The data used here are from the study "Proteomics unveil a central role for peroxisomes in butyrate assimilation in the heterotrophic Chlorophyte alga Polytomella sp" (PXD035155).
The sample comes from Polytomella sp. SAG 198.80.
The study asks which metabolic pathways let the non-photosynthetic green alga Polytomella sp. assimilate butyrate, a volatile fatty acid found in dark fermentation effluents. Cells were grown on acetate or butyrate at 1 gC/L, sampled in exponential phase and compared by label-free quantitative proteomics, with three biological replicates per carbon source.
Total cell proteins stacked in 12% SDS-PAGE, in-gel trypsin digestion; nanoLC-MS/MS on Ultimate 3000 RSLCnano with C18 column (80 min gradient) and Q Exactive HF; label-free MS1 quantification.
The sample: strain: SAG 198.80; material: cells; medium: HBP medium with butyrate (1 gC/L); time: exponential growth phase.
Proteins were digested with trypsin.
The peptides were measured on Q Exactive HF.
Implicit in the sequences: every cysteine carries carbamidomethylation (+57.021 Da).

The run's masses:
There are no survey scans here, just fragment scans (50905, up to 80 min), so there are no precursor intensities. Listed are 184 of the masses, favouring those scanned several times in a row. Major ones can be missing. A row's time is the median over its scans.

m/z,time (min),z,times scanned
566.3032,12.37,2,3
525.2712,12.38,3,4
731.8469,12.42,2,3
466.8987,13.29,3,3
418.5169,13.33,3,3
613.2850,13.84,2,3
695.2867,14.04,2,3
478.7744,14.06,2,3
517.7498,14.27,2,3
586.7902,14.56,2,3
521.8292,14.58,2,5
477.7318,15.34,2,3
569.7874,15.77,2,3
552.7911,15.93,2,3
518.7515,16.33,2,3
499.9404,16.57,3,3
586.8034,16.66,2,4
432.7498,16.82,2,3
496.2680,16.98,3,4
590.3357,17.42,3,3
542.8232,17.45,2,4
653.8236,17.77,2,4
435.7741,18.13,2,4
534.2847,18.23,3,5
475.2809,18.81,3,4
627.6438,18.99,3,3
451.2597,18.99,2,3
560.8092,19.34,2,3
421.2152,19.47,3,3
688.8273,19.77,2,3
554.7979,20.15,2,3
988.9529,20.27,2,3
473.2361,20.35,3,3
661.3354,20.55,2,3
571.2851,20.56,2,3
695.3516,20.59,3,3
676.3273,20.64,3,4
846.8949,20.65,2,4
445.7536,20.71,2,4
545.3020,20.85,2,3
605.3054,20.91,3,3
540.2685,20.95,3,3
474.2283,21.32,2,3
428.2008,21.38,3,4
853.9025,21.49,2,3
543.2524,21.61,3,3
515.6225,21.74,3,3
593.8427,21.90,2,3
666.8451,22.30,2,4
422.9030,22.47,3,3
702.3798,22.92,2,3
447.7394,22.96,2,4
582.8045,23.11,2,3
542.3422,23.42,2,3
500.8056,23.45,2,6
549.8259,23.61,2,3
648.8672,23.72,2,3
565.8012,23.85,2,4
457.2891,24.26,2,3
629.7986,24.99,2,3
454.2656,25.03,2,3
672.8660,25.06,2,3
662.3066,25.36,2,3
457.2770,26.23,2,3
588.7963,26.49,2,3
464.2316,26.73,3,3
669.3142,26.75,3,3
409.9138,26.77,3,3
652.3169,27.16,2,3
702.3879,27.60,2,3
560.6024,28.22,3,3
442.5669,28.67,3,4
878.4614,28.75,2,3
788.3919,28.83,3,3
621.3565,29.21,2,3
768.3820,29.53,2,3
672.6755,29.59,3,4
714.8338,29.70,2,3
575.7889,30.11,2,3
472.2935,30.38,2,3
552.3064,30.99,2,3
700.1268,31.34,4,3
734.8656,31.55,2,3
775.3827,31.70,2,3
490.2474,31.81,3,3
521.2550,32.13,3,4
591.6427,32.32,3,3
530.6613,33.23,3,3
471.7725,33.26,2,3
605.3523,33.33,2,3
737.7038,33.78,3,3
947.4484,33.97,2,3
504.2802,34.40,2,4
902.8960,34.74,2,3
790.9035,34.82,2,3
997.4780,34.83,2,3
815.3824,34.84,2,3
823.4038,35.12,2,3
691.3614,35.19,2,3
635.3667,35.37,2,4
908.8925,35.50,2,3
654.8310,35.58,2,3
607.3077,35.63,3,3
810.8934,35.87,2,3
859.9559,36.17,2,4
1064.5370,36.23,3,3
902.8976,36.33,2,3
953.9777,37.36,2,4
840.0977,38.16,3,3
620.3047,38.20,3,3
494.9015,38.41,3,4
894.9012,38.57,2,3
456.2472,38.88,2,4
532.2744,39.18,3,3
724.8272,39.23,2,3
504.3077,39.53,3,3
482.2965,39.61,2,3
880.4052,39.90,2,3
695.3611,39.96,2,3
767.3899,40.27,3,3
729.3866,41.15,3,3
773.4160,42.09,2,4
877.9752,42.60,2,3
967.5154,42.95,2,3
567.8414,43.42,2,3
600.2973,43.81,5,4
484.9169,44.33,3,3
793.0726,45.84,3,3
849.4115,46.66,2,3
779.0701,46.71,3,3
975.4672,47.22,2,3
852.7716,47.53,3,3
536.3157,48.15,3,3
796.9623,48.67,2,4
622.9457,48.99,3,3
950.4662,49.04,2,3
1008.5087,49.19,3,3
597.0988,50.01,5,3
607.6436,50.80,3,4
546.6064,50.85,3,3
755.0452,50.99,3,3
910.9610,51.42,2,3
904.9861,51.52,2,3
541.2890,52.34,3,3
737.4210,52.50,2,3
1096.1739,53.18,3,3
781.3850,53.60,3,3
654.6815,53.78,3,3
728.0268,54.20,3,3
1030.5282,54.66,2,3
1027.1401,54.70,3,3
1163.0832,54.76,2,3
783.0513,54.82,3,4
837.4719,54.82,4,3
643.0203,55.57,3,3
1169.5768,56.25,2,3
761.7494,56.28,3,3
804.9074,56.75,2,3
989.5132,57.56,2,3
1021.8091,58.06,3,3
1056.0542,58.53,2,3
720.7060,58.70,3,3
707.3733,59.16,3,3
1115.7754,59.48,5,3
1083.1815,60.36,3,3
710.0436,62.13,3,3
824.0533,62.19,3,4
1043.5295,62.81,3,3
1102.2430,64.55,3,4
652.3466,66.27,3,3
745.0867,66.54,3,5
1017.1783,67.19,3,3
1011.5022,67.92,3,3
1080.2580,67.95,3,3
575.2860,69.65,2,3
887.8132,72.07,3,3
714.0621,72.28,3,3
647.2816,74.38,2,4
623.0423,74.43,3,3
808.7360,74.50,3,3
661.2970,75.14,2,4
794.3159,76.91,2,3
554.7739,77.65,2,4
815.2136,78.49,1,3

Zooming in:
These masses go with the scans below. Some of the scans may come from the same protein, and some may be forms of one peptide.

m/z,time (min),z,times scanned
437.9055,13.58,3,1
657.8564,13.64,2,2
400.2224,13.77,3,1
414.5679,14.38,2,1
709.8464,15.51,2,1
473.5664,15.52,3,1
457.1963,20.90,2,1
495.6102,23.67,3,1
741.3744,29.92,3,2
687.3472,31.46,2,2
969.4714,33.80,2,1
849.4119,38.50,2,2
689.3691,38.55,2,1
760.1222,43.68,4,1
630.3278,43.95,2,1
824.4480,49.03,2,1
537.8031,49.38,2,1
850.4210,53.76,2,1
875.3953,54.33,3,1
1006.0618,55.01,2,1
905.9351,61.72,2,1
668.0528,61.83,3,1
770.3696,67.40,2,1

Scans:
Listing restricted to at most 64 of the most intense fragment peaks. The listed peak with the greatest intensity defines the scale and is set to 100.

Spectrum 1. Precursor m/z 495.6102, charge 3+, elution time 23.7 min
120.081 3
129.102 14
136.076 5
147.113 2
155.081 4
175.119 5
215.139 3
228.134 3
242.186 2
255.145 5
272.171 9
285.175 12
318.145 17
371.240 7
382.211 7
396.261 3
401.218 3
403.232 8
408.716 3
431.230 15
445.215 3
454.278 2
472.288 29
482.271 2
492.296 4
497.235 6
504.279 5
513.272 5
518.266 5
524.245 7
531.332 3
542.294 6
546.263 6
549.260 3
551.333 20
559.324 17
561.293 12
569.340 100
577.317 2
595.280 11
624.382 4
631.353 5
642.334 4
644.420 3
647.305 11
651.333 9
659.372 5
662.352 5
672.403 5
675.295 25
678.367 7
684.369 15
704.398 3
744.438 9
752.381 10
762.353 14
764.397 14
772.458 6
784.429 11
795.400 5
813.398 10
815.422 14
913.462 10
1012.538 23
Ions assigned:
Imm-Y: 136.076
int(PG): 155.081
y1: 175.119
y4-NH3++: 228.134
b2: 242.186
y2-NH3: 255.145
y2: 272.171
y5++: 285.175
int(PGY): 318.145
y3: 371.240
b4: 396.261
int(LPGY): 431.230
y4-H2O: 454.278
y4: 472.288
a5: 531.332
b5-NH3: 542.294
y5-H2O: 551.333
b5: 559.324
y5: 569.340
b6: 672.403
int(PGYLED): 675.295
y6: 684.369
b7-NH3: 784.429
y7-H2O: 795.400
Peptide call: KLPGYLEDPTVPR, probability 0.99

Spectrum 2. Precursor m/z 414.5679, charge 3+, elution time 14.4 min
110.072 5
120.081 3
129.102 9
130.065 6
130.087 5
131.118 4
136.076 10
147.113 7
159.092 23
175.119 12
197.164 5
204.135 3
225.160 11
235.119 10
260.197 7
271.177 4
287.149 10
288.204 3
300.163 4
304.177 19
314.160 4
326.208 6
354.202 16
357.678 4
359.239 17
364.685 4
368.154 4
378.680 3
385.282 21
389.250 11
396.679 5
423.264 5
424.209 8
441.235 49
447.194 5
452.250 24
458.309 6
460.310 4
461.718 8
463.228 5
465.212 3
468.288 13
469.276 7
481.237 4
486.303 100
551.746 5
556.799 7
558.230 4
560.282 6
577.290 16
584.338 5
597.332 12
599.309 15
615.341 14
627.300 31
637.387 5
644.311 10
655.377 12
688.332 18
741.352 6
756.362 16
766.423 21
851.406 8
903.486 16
Ions assigned:
Imm-H: 110.072
y1-H2O: 129.102
y1-NH3: 130.087
Imm-Y: 136.076
y1: 147.113
y2: 260.197
y3: 423.264
y7++: 452.250
y5: 637.387
b6-H2O: 688.332
y6: 766.423
y7: 903.486
Peptide call: IQPHETIYLK, probability 0.99
Likely co-fragmented peptide: FRHWEPTIR, 3+, precursor 414.56. Ions: y1 175.119, y2 288.204, b2 304.177, y3 389.250, b3 441.235, y4 486.303, b5 756.362

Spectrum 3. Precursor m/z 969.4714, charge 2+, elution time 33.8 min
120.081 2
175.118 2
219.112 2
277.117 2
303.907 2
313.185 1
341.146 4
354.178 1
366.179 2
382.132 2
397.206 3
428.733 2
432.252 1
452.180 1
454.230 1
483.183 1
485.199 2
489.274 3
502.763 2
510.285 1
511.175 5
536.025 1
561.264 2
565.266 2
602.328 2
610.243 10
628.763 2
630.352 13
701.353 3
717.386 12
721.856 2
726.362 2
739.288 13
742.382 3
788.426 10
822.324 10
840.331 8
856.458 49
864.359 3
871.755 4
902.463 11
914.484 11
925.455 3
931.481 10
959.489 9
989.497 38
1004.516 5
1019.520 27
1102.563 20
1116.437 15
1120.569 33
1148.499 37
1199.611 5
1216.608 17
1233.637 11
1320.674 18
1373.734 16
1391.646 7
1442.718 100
Ions assigned:
Imm-F: 120.081
y1: 175.118
b2: 219.112
int(PEN): 341.146
b3: 366.179
int(PENL): 454.230
y6: 630.352
y7: 717.386
y14++: 721.856
y8: 788.426
y9: 902.463
y10: 989.497
y11: 1102.563
y12-NH3: 1199.611
y12: 1216.608
y14: 1442.718
Peptide call: AFFEPENLSNASPATVSR as its M+1 isotope, probability 0.99

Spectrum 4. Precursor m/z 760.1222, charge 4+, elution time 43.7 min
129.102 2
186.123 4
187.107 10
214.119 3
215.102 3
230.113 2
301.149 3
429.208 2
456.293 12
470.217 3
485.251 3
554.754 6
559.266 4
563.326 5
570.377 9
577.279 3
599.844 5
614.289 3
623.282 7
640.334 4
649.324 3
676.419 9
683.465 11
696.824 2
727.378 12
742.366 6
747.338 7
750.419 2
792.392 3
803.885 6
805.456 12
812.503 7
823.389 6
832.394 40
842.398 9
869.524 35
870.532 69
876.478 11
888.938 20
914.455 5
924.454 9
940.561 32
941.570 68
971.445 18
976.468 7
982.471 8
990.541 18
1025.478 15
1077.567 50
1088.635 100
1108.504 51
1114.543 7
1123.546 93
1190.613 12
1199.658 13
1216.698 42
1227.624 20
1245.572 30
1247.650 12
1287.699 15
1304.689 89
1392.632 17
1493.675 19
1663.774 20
Ions assigned:
a2: 187.107
b2: 215.102
y3: 485.251
y8++: 554.754
y4: 614.289
y9++: 623.282
y10++: 696.824
y5: 727.378
y11++: 747.338
b7: 792.392
y12++: 803.885
y13-H2O++: 823.389
y13++: 832.394
y6: 842.398
y14++: 888.938
y15++: 924.454
y7: 971.445
y17++: 1025.478
y8: 1108.504
y19-H2O++: 1114.543
y19++: 1123.546
y9: 1245.572
y10: 1392.632
y11: 1493.675
y13: 1663.774
Peptide call: DVSFSQKPVSDALGLTFHHEDLEFYR, probability 0.99

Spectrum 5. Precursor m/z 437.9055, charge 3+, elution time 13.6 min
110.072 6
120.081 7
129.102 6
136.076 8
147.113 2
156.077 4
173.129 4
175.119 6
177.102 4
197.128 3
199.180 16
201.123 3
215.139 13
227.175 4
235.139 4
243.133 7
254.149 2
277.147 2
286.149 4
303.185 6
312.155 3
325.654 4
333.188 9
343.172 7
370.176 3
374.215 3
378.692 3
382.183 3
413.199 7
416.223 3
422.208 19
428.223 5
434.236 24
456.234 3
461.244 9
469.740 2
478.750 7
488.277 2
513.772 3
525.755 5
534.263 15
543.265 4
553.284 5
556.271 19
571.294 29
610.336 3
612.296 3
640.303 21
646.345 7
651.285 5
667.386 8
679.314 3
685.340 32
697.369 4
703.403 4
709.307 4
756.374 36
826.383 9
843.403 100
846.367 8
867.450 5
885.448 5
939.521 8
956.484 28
Ions assigned:
Imm-H: 110.072
int(LS-CO): 173.129
y1: 175.119
a2: 199.180
int(LS): 201.123
int(LE-CO): 215.139
b2: 227.175
int(LE): 243.133
y5-H2O++: 277.147
y5++: 286.149
y3: 333.188
y6++: 343.172
y7-NH3++: 370.176
y7++: 378.692
y8-H2O++: 413.199
y4-H2O: 416.223
y8++: 422.208
y4: 434.236
y9-H2O++: 469.740
y9++: 478.750
y10-H2O++: 534.263
y10++: 543.265
y5-H2O: 553.284
y5: 571.294
y6: 685.340
y7: 756.374
y8-NH3: 826.383
y8: 843.403
y9: 956.484
Peptide call: LLELSANHTASR, probability 0.99

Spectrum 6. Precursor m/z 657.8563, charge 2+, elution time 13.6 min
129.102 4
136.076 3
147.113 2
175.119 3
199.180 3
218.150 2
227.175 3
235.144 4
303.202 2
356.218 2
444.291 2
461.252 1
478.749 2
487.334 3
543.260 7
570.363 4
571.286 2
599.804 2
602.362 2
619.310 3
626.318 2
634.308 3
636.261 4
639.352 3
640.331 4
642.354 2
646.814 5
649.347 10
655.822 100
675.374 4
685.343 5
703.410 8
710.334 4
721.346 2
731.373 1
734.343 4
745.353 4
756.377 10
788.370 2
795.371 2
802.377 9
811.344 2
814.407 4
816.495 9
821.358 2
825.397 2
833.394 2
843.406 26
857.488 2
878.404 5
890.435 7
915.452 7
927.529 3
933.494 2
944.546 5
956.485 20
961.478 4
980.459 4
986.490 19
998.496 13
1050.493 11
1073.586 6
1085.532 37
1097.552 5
Ions assigned:
y1: 175.119
a2: 199.180
b2: 227.175
b3: 356.218
y9++: 478.749
y10++: 543.260
y5: 571.286
y11++: 599.804
y6: 685.343
y7: 756.377
y8-H2O: 825.397
y8: 843.406
y9: 956.485
y10: 1085.532
Peptide call: LLELSANHTASR as its M+3 isotope, probability 0.99

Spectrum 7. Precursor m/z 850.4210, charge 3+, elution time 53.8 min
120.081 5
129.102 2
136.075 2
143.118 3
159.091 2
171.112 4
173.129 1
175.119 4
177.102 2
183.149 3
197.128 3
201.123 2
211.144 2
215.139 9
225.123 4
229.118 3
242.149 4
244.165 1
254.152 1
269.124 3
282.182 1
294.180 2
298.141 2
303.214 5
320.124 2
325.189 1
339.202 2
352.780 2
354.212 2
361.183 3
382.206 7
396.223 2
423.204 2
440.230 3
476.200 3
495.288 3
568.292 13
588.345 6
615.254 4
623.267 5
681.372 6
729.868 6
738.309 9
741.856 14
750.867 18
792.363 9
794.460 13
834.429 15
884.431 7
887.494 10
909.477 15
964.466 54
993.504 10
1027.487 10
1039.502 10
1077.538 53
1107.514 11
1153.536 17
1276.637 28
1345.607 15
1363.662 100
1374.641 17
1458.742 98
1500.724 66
Ions assigned:
Imm-F: 120.081
Imm-Y: 136.075
int(LG-CO): 143.118
Imm-W: 159.091
int(LG): 171.112
int(SL-CO): 173.129
y1: 175.119
int(SL): 201.123
a2: 215.139
b2-H2O: 225.123
int(DI): 229.118
int(IQ): 242.149
int(GFD): 320.124
y3-NH3: 423.204
y3: 440.230
y4: 568.292
y5: 681.372
y12-H2O++: 741.856
y12++: 750.867
y6: 794.460
y14-H2O++: 884.431
y7: 909.477
y16++: 993.504
y10: 1276.637
y11: 1363.662
y12: 1500.724
Peptide call: ELGFDSLWVHSGYFDIIQQHR as its M+2 isotope, probability 0.99

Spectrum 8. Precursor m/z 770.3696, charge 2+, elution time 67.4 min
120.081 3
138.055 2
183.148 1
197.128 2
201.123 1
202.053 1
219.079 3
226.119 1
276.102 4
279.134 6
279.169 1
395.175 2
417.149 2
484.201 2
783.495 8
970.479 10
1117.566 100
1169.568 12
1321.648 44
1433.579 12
Ions assigned: no assignments
Peptide call: no confident match

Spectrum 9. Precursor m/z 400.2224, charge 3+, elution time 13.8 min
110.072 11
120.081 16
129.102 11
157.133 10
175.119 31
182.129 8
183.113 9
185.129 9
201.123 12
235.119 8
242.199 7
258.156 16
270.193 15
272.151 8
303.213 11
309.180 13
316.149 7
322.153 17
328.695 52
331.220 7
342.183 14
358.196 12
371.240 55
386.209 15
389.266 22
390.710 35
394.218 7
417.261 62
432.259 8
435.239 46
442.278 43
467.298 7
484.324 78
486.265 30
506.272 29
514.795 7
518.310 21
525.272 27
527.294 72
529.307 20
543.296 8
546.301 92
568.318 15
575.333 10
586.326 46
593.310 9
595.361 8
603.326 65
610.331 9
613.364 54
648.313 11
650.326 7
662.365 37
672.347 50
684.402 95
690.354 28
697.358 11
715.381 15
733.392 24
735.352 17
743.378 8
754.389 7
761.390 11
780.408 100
Ions assigned:
y1: 175.119
y4++: 272.151
y5++: 328.695
y2: 331.220
y6++: 386.209
p-H2O+++: 394.218
y8++: 486.265
b5-H2O: 525.272
y9-NH3++: 527.294
y4: 543.296
y6-NH3: 754.389
Peptide call: QVTVDLPDRR, probability 0.85

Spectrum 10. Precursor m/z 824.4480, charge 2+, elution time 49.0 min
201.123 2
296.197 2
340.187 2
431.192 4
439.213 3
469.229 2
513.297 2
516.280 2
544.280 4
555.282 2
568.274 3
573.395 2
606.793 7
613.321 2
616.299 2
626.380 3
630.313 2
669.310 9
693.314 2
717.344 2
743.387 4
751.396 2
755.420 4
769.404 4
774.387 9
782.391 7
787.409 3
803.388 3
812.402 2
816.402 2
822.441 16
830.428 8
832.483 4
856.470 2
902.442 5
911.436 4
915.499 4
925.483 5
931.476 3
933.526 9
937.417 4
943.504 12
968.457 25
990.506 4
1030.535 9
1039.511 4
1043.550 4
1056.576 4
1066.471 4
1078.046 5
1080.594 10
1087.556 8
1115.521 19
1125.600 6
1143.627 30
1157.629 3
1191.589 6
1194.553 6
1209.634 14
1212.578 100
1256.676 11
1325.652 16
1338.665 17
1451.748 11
Ions assigned:
y5: 573.395
b7: 816.402
y8: 832.483
y9-H2O: 915.499
y9: 933.526
y10: 1080.594
y11: 1209.634
y12: 1338.665
y13: 1451.748
Peptide call: VPLEEFTSGDLSILK, probability 0.90

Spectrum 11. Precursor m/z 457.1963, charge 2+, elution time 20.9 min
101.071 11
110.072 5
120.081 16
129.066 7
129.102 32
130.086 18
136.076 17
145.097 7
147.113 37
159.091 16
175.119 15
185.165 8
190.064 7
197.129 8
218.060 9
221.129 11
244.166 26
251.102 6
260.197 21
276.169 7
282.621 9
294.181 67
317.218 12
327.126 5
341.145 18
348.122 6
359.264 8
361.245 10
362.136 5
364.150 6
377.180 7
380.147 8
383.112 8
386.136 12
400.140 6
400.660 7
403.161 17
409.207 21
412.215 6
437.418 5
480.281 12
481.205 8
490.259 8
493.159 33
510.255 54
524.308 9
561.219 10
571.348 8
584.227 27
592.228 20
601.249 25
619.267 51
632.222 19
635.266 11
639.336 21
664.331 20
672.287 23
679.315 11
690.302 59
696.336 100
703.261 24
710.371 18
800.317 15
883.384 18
Ions assigned:
Imm-F: 120.081
y1-H2O: 129.102
y1-NH3: 130.086
y1: 147.113
Imm-W: 159.091
a2: 190.064
b2: 218.060
y2-H2O: 276.169
y2: 294.181
int(TDF): 364.150
int(WTD): 403.161
y3: 409.207
y4: 510.255
y5-NH3: 679.315
y5: 696.336
Peptide call: GCWTDFK, probability 0.99

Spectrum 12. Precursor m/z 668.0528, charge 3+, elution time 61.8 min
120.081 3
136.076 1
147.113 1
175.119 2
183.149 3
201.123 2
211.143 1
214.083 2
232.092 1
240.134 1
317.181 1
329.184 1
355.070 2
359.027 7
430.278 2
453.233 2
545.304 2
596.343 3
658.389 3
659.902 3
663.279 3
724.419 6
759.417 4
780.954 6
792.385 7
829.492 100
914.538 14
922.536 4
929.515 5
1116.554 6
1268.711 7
Ions assigned:
Imm-F: 120.081
Imm-Y: 136.076
y1: 175.119
int(LP-CO): 183.149
int(LP): 211.143
b3-H2O: 214.083
b3: 232.092
y10++: 659.902
y11++: 724.419
y12++: 780.954
y13++: 829.492
b16++: 914.538
Peptide call: SSGLPIEQLRPYLFLLR, probability 0.90

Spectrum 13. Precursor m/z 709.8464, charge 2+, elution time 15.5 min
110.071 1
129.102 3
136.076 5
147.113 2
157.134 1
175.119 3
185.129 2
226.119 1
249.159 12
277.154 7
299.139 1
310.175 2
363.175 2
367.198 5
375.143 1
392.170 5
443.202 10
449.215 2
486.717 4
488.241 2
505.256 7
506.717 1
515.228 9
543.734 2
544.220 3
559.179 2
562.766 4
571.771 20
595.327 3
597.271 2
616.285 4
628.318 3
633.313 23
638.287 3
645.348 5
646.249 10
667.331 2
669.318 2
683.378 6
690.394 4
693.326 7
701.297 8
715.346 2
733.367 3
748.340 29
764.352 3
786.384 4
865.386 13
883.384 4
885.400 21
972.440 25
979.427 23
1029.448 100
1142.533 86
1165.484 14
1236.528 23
Ions assigned:
Imm-H: 110.071
Imm-Y: 136.076
y1: 175.119
a2: 249.159
b2: 277.154
y3-NH3: 375.143
y3: 392.170
y7++: 443.202
y8++: 486.717
y4: 505.256
y9-NH3++: 506.717
y9++: 515.228
y10-H2O++: 562.766
y10++: 571.771
y5-NH3: 616.285
y11++: 628.318
y5: 633.313
y6: 748.340
b7: 786.384
y7: 885.400
y8: 972.440
y9: 1029.448
y10: 1142.533
Peptide call: YLLGSHDQIGCR, probability 0.99

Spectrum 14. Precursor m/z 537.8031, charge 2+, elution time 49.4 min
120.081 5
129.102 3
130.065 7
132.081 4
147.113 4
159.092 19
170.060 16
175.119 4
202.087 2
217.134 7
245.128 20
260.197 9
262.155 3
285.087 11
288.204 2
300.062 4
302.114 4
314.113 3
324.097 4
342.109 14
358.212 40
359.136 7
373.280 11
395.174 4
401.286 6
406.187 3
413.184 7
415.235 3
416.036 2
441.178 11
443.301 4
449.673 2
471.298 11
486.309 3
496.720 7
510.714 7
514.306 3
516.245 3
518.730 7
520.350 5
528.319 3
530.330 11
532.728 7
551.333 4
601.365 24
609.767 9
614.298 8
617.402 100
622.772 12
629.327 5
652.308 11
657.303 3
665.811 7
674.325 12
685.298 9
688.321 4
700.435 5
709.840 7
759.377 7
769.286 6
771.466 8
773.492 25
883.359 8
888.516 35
Ions assigned:
Imm-F: 120.081
y1-H2O: 129.102
y1: 147.113
Imm-W: 159.092
y2: 260.197
b2: 302.114
int(PFL): 358.212
b3: 359.136
y3: 373.280
int(PFLL): 471.298
y4: 520.350
y5: 617.402
y7: 773.492
y8: 888.516
Peptide call: WDGVPFLLK, probability 0.99

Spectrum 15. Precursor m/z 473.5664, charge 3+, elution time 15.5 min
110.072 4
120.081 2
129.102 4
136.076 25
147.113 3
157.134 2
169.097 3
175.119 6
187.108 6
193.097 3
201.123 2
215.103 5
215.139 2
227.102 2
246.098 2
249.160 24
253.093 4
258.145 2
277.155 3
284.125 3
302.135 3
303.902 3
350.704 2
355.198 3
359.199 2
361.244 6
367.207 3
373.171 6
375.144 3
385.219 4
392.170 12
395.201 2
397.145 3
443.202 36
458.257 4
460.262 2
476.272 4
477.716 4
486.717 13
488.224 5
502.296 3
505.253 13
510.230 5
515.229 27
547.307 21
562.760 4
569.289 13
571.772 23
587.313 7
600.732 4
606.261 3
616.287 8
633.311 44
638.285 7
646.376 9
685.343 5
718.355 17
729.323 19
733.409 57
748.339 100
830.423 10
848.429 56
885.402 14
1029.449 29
Same neutral mass as scan 13, at another charge and at about the same time. Recurring here: that scan's y5, y6, y7, y7++, y8++, y9, y9++ and y10++.
Ions assigned:
Imm-H: 110.072
Imm-Y: 136.076
y1: 175.119
a2: 249.160
int(HD): 253.093
int(LGS): 258.145
b2: 277.155
y3-NH3: 375.144
y3: 392.170
int(LGSH): 395.201
int(GSHD): 397.145
y7++: 443.202
y8-H2O++: 477.716
y8++: 486.717
y4-NH3: 488.224
y4: 505.253
y9++: 515.229
y10-H2O++: 562.760
y10++: 571.772
y5-NH3: 616.287
y5: 633.311
y6: 748.339
y7: 885.402
y9: 1029.449
Peptide call: YLLGSHDQIGCR, probability 0.99

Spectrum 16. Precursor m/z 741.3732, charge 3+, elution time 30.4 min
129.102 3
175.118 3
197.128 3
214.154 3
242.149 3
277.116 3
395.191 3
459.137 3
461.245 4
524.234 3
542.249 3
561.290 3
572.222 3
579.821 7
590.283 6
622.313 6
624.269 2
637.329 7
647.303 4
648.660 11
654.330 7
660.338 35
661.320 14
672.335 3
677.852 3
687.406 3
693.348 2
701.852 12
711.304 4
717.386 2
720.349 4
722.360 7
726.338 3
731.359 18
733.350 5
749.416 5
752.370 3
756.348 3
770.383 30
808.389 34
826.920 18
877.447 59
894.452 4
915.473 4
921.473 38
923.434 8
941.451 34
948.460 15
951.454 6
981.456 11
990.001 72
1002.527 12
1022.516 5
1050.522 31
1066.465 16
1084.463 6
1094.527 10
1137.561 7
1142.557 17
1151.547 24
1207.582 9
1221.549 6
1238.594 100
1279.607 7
Ions assigned:
y1: 175.118
b9-NH3++: 524.234
y10++: 579.821
y11++: 637.329
y17+++: 660.338
y12-NH3++: 693.348
y12++: 701.852
y6-NH3: 717.386
y18+++: 722.360
y13++: 770.383
y14++: 826.920
y15++: 877.447
b17-NH3++: 951.454
y17++: 990.001
y9: 1002.527
Peptide call: GWPQTLHEDRPNGVLAFER, probability 0.99

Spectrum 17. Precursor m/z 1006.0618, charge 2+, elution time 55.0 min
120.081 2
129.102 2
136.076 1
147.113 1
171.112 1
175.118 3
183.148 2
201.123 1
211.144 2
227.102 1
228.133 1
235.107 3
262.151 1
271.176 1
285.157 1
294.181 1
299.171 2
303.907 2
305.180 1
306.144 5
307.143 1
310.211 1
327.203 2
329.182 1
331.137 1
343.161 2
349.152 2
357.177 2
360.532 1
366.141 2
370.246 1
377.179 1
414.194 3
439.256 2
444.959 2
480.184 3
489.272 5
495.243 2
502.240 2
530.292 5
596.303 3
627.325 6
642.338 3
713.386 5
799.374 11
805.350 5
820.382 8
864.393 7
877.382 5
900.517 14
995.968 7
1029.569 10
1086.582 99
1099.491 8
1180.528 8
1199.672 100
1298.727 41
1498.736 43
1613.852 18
Ions assigned:
b2: 171.112
y1: 175.118
int(SL): 201.123
b3: 228.133
b4: 285.157
int(GQI): 299.171
int(LSQ): 329.182
int(GGLD): 343.161
int(LGEG): 357.177
y4: 489.272
b8: 713.386
y8: 900.517
y9: 1029.569
y10: 1086.582
y11: 1199.672
y12: 1298.727
Peptide call: VAGGLDSLVLGEGQILSQVR, probability 0.99

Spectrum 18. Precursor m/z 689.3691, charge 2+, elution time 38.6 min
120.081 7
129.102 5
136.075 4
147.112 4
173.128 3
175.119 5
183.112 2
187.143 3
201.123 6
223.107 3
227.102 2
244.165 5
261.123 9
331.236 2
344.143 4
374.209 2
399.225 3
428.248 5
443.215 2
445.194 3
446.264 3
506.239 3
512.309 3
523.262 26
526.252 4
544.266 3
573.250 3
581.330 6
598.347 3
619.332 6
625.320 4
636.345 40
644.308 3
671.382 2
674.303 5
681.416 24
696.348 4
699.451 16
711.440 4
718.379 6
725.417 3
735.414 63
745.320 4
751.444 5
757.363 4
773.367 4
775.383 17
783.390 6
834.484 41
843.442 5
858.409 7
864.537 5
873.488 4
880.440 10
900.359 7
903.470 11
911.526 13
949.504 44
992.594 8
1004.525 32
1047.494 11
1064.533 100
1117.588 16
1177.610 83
Ions assigned:
Imm-Y: 136.075
a2: 173.128
y1: 175.119
b2-H2O: 183.112
b2: 201.123
int(LDD): 344.143
int(LDDV): 443.215
int(TLDD): 445.194
y4-NH3: 506.239
y4: 523.262
b5-H2O: 526.252
b6-H2O: 625.320
y5: 636.345
y6: 735.414
y7: 834.484
y8: 949.504
y9: 1064.533
y10: 1177.610
Peptide call: VTLDDVVLGQYR, probability 0.99

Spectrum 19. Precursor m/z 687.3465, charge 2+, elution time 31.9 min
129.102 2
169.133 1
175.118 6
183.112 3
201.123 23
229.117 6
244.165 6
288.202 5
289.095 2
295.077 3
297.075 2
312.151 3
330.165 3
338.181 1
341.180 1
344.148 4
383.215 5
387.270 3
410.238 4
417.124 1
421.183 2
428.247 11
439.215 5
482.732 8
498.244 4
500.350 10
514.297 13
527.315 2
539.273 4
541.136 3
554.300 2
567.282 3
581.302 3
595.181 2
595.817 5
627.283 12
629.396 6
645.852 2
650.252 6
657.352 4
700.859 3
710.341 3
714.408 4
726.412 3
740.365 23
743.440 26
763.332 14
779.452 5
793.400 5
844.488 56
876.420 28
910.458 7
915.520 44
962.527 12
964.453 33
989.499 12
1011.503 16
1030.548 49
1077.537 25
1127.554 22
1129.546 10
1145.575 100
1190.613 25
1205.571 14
Ions assigned:
y1: 175.118
a2: 201.123
b2: 229.117
y2: 288.202
b3: 344.148
y3: 387.270
y4: 500.350
y5: 629.396
y6-NH3: 726.412
y6: 743.440
y7: 844.488
y8: 915.520
y9: 1030.548
y10: 1145.575
Peptide call: DLDDATNELVIR, probability 0.99

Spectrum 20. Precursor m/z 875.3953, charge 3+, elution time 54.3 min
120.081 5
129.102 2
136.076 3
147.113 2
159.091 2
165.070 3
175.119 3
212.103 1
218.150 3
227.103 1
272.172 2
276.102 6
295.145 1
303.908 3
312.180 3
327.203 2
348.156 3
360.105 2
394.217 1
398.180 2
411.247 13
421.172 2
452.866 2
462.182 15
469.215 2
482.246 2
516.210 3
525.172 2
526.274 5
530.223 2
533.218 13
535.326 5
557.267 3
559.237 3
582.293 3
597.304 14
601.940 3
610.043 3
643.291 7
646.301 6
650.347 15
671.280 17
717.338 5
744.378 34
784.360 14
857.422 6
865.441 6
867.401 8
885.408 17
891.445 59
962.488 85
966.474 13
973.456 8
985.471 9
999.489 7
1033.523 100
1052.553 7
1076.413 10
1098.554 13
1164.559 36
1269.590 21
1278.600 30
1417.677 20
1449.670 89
Ions assigned:
Imm-F: 120.081
Imm-W: 159.091
y1: 175.119
b2-CH4SO: 212.103
b2: 276.102
int(FF): 295.145
y2: 312.180
int(DDE): 360.105
y3-NH3: 394.217
b3-CH4SO: 398.180
y3: 411.247
b3: 462.182
y4: 526.274
b4: 533.218
y5: 597.304
b5: 646.301
b6: 717.338
y6: 744.378
y7: 891.445
y8: 962.488
y9: 1033.523
y10: 1164.559
y11: 1278.600
y13: 1449.670
Peptide call: M[Oxidation]QWALADDEVGNNMAAFFADVHR, probability 0.99

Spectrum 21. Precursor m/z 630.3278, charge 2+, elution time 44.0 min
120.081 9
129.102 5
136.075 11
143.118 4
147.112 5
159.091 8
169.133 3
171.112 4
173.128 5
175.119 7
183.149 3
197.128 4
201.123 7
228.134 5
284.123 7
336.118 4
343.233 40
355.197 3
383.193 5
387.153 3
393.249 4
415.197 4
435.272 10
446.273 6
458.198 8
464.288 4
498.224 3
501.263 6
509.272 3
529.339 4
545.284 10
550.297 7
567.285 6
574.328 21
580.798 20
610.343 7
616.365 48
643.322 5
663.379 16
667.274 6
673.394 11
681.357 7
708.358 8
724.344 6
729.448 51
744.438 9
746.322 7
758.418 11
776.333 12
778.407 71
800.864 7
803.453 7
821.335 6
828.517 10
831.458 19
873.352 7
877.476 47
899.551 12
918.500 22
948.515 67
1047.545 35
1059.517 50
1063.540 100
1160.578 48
Ions assigned:
Imm-F: 120.081
int(AV-CO): 143.118
a2: 169.133
int(AV): 171.112
y1: 175.119
b2: 197.128
int(PDA): 284.123
a4: 355.197
b4: 383.193
y3: 435.272
y4: 550.297
y10++: 580.798
y5: 663.379
y6: 778.407
y7: 877.476
y8: 948.515
y9: 1063.540
y10: 1160.578
Peptide call: VPDAVDIDIFR, probability 0.90

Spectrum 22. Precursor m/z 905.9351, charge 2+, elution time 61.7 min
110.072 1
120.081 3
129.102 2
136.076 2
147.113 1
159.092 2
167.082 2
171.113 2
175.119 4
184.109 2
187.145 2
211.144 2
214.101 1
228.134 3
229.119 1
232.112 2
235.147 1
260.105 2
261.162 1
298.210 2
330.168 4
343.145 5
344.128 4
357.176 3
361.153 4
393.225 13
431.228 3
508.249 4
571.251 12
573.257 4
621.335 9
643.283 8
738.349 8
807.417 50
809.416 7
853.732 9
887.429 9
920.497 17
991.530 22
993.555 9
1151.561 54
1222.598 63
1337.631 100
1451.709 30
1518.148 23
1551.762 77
Ions assigned:
Imm-F: 120.081
Imm-W: 159.092
y1: 175.119
int(LD): 229.119
a2: 232.112
b2: 260.105
int(TLD): 330.168
b3-H2O: 343.145
b3-NH3: 344.128
b3: 361.153
y3: 393.225
y4: 508.249
b5-H2O: 571.251
y5: 621.335
b6-NH3: 643.283
y6: 807.417
y7: 920.497
y8: 991.530
y9: 1151.561
y10: 1222.598
y11: 1337.631
y13: 1551.762
Peptide call: QMTLDACAIWLDAFR, probability 0.99

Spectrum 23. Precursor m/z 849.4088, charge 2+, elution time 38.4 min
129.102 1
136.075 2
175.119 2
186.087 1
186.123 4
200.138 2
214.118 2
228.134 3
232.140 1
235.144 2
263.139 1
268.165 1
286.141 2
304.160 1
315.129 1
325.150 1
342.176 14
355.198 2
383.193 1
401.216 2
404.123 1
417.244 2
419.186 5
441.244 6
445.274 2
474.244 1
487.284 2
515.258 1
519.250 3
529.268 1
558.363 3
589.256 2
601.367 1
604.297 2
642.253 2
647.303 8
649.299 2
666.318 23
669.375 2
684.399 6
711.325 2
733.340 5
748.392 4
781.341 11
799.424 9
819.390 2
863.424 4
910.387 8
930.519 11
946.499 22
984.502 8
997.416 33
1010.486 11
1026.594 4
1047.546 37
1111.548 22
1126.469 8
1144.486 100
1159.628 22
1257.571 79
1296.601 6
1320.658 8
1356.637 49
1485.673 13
Ions assigned:
y1: 175.119
a2: 186.123
int(VQ-CO): 200.138
b2: 214.118
int(VQ): 228.134
y2: 232.140
b3-NH3: 325.150
b3: 342.176
b4: 441.244
y5: 519.250
y6: 666.318
y7: 781.341
y8: 910.387
y9: 997.416
y10-H2O: 1126.469
y10: 1144.486
y11: 1257.571
y12: 1356.637
Peptide call: NVQVIFSEDFGTEGR, probability 0.99

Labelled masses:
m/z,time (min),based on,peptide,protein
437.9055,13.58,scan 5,LLELSANHTASR,PUM-HD domain-containing protein (A0A7S0V379)
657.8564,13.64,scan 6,LLELSANHTASR as its M+3 isotope,PUM-HD domain-containing protein (A0A7S0V379)
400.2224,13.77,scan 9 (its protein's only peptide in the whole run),QVTVDLPDRR,AAA+ ATPase domain-containing protein (A0A7S0UU45) (rests on one peptide)
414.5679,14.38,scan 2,IQPHETIYLK,Glucose-6-phosphate 1-dehydrogenase (A0A7S0UPM6)
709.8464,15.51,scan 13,YLLGSHDQIGCR,Glycosyl hydrolase family 13 catalytic domain-containing protein (A0A7S0YJE6)
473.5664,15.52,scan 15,YLLGSHDQIGCR,Glycosyl hydrolase family 13 catalytic domain-containing protein (A0A7S0YJE6)
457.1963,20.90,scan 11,GCWTDFK,Glycosyl hydrolase family 13 catalytic domain-containing protein (A0A7S0YJE6)
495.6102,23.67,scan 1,KLPGYLEDPTVPR,Glucose-6-phosphate 1-dehydrogenase (A0A7S0UPM6)
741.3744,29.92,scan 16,GWPQTLHEDRPNGVLAFER,Glycosyl hydrolase family 13 catalytic domain-containing protein (A0A7S0YJE6)
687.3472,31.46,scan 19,DLDDATNELVIR,Glucose-6-phosphate 1-dehydrogenase (A0A7S0UPM6)
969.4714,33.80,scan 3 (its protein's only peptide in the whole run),AFFEPENLSNASPATVSR as its M+1 isotope,AAA+ ATPase domain-containing protein (A0A7S0YRK2) (rests on one peptide)
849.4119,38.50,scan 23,NVQVIFSEDFGTEGR,Glucose-6-phosphate 1-dehydrogenase (A0A7S0UPM6)
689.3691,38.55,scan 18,VTLDDVVLGQYR,Glucose-6-phosphate 1-dehydrogenase (A0A7S0UPM6)
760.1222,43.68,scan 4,DVSFSQKPVSDALGLTFHHEDLEFYR,Glycosyl hydrolase family 13 catalytic domain-containing protein (A0A7S0YJE6)
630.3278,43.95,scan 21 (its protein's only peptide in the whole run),VPDAVDIDIFR,AAA+ ATPase domain-containing protein (A0A7S0YRK2) (rests on one peptide)
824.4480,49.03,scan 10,VPLEEFTSGDLSILK,Uncharacterized protein (A0A7S0YED7)
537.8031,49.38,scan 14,WDGVPFLLK,Glucose-6-phosphate 1-dehydrogenase (A0A7S0UPM6)
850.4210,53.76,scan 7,ELGFDSLWVHSGYFDIIQQHR as its M+2 isotope,Glycosyl hydrolase family 13 catalytic domain-containing protein (A0A7S0YJE6)
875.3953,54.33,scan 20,M[Oxidation]QWALADDEVGNNMAAFFADVHR,Glycosyl hydrolase family 13 catalytic domain-containing protein (A0A7S0YJE6)
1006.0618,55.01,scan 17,VAGGLDSLVLGEGQILSQVR,Glutamyl-tRNA reductase (A0A7S0YII9)
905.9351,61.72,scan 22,QMTLDACAIWLDAFR,Glycosyl hydrolase family 13 catalytic domain-containing protein (A0A7S0YJE6)
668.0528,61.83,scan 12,SSGLPIEQLRPYLFLLR,Glutamyl-tRNA reductase (A0A7S0YII9)
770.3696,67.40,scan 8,unlabelled,-

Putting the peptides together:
- Scans 1, 2, 14, 18, 19 and 23: 6 peptides of Glucose-6-phosphate 1-dehydrogenase (PPAR00522_LOCUS2316, A0A7S0UPM6, Polytomella parva). These scans cover residues 306-320, 372-383, 391-403, 422-430 and 461-482 of its 591 residues.
- Scans 3 and 21: 2 peptides of AAA+ ATPase domain-containing protein (PPAR00522_LOCUS20233, A0A7S0YRK2, Polytomella parva). These scans cover residues 1806-1823 and 3742-3752 of its 4084 residues.
- Scans 4, 7, 11, 13, 15, 16, 20 and 22: 7 peptides of Glycosyl hydrolase family 13 catalytic domain-containing protein (PPAR00522_LOCUS14248, A0A7S0YJE6, Polytomella parva). These scans cover residues 126-151, 444-458, 505-525, 565-576, 649-671, 682-700 and 745-751 of its 784 residues.
- Scans 12 and 17: 2 peptides of Glutamyl-tRNA reductase (PPAR00522_LOCUS8742, A0A7S0YII9, Polytomella parva). These scans cover residues 190-206 and 217-236 of its 559 residues.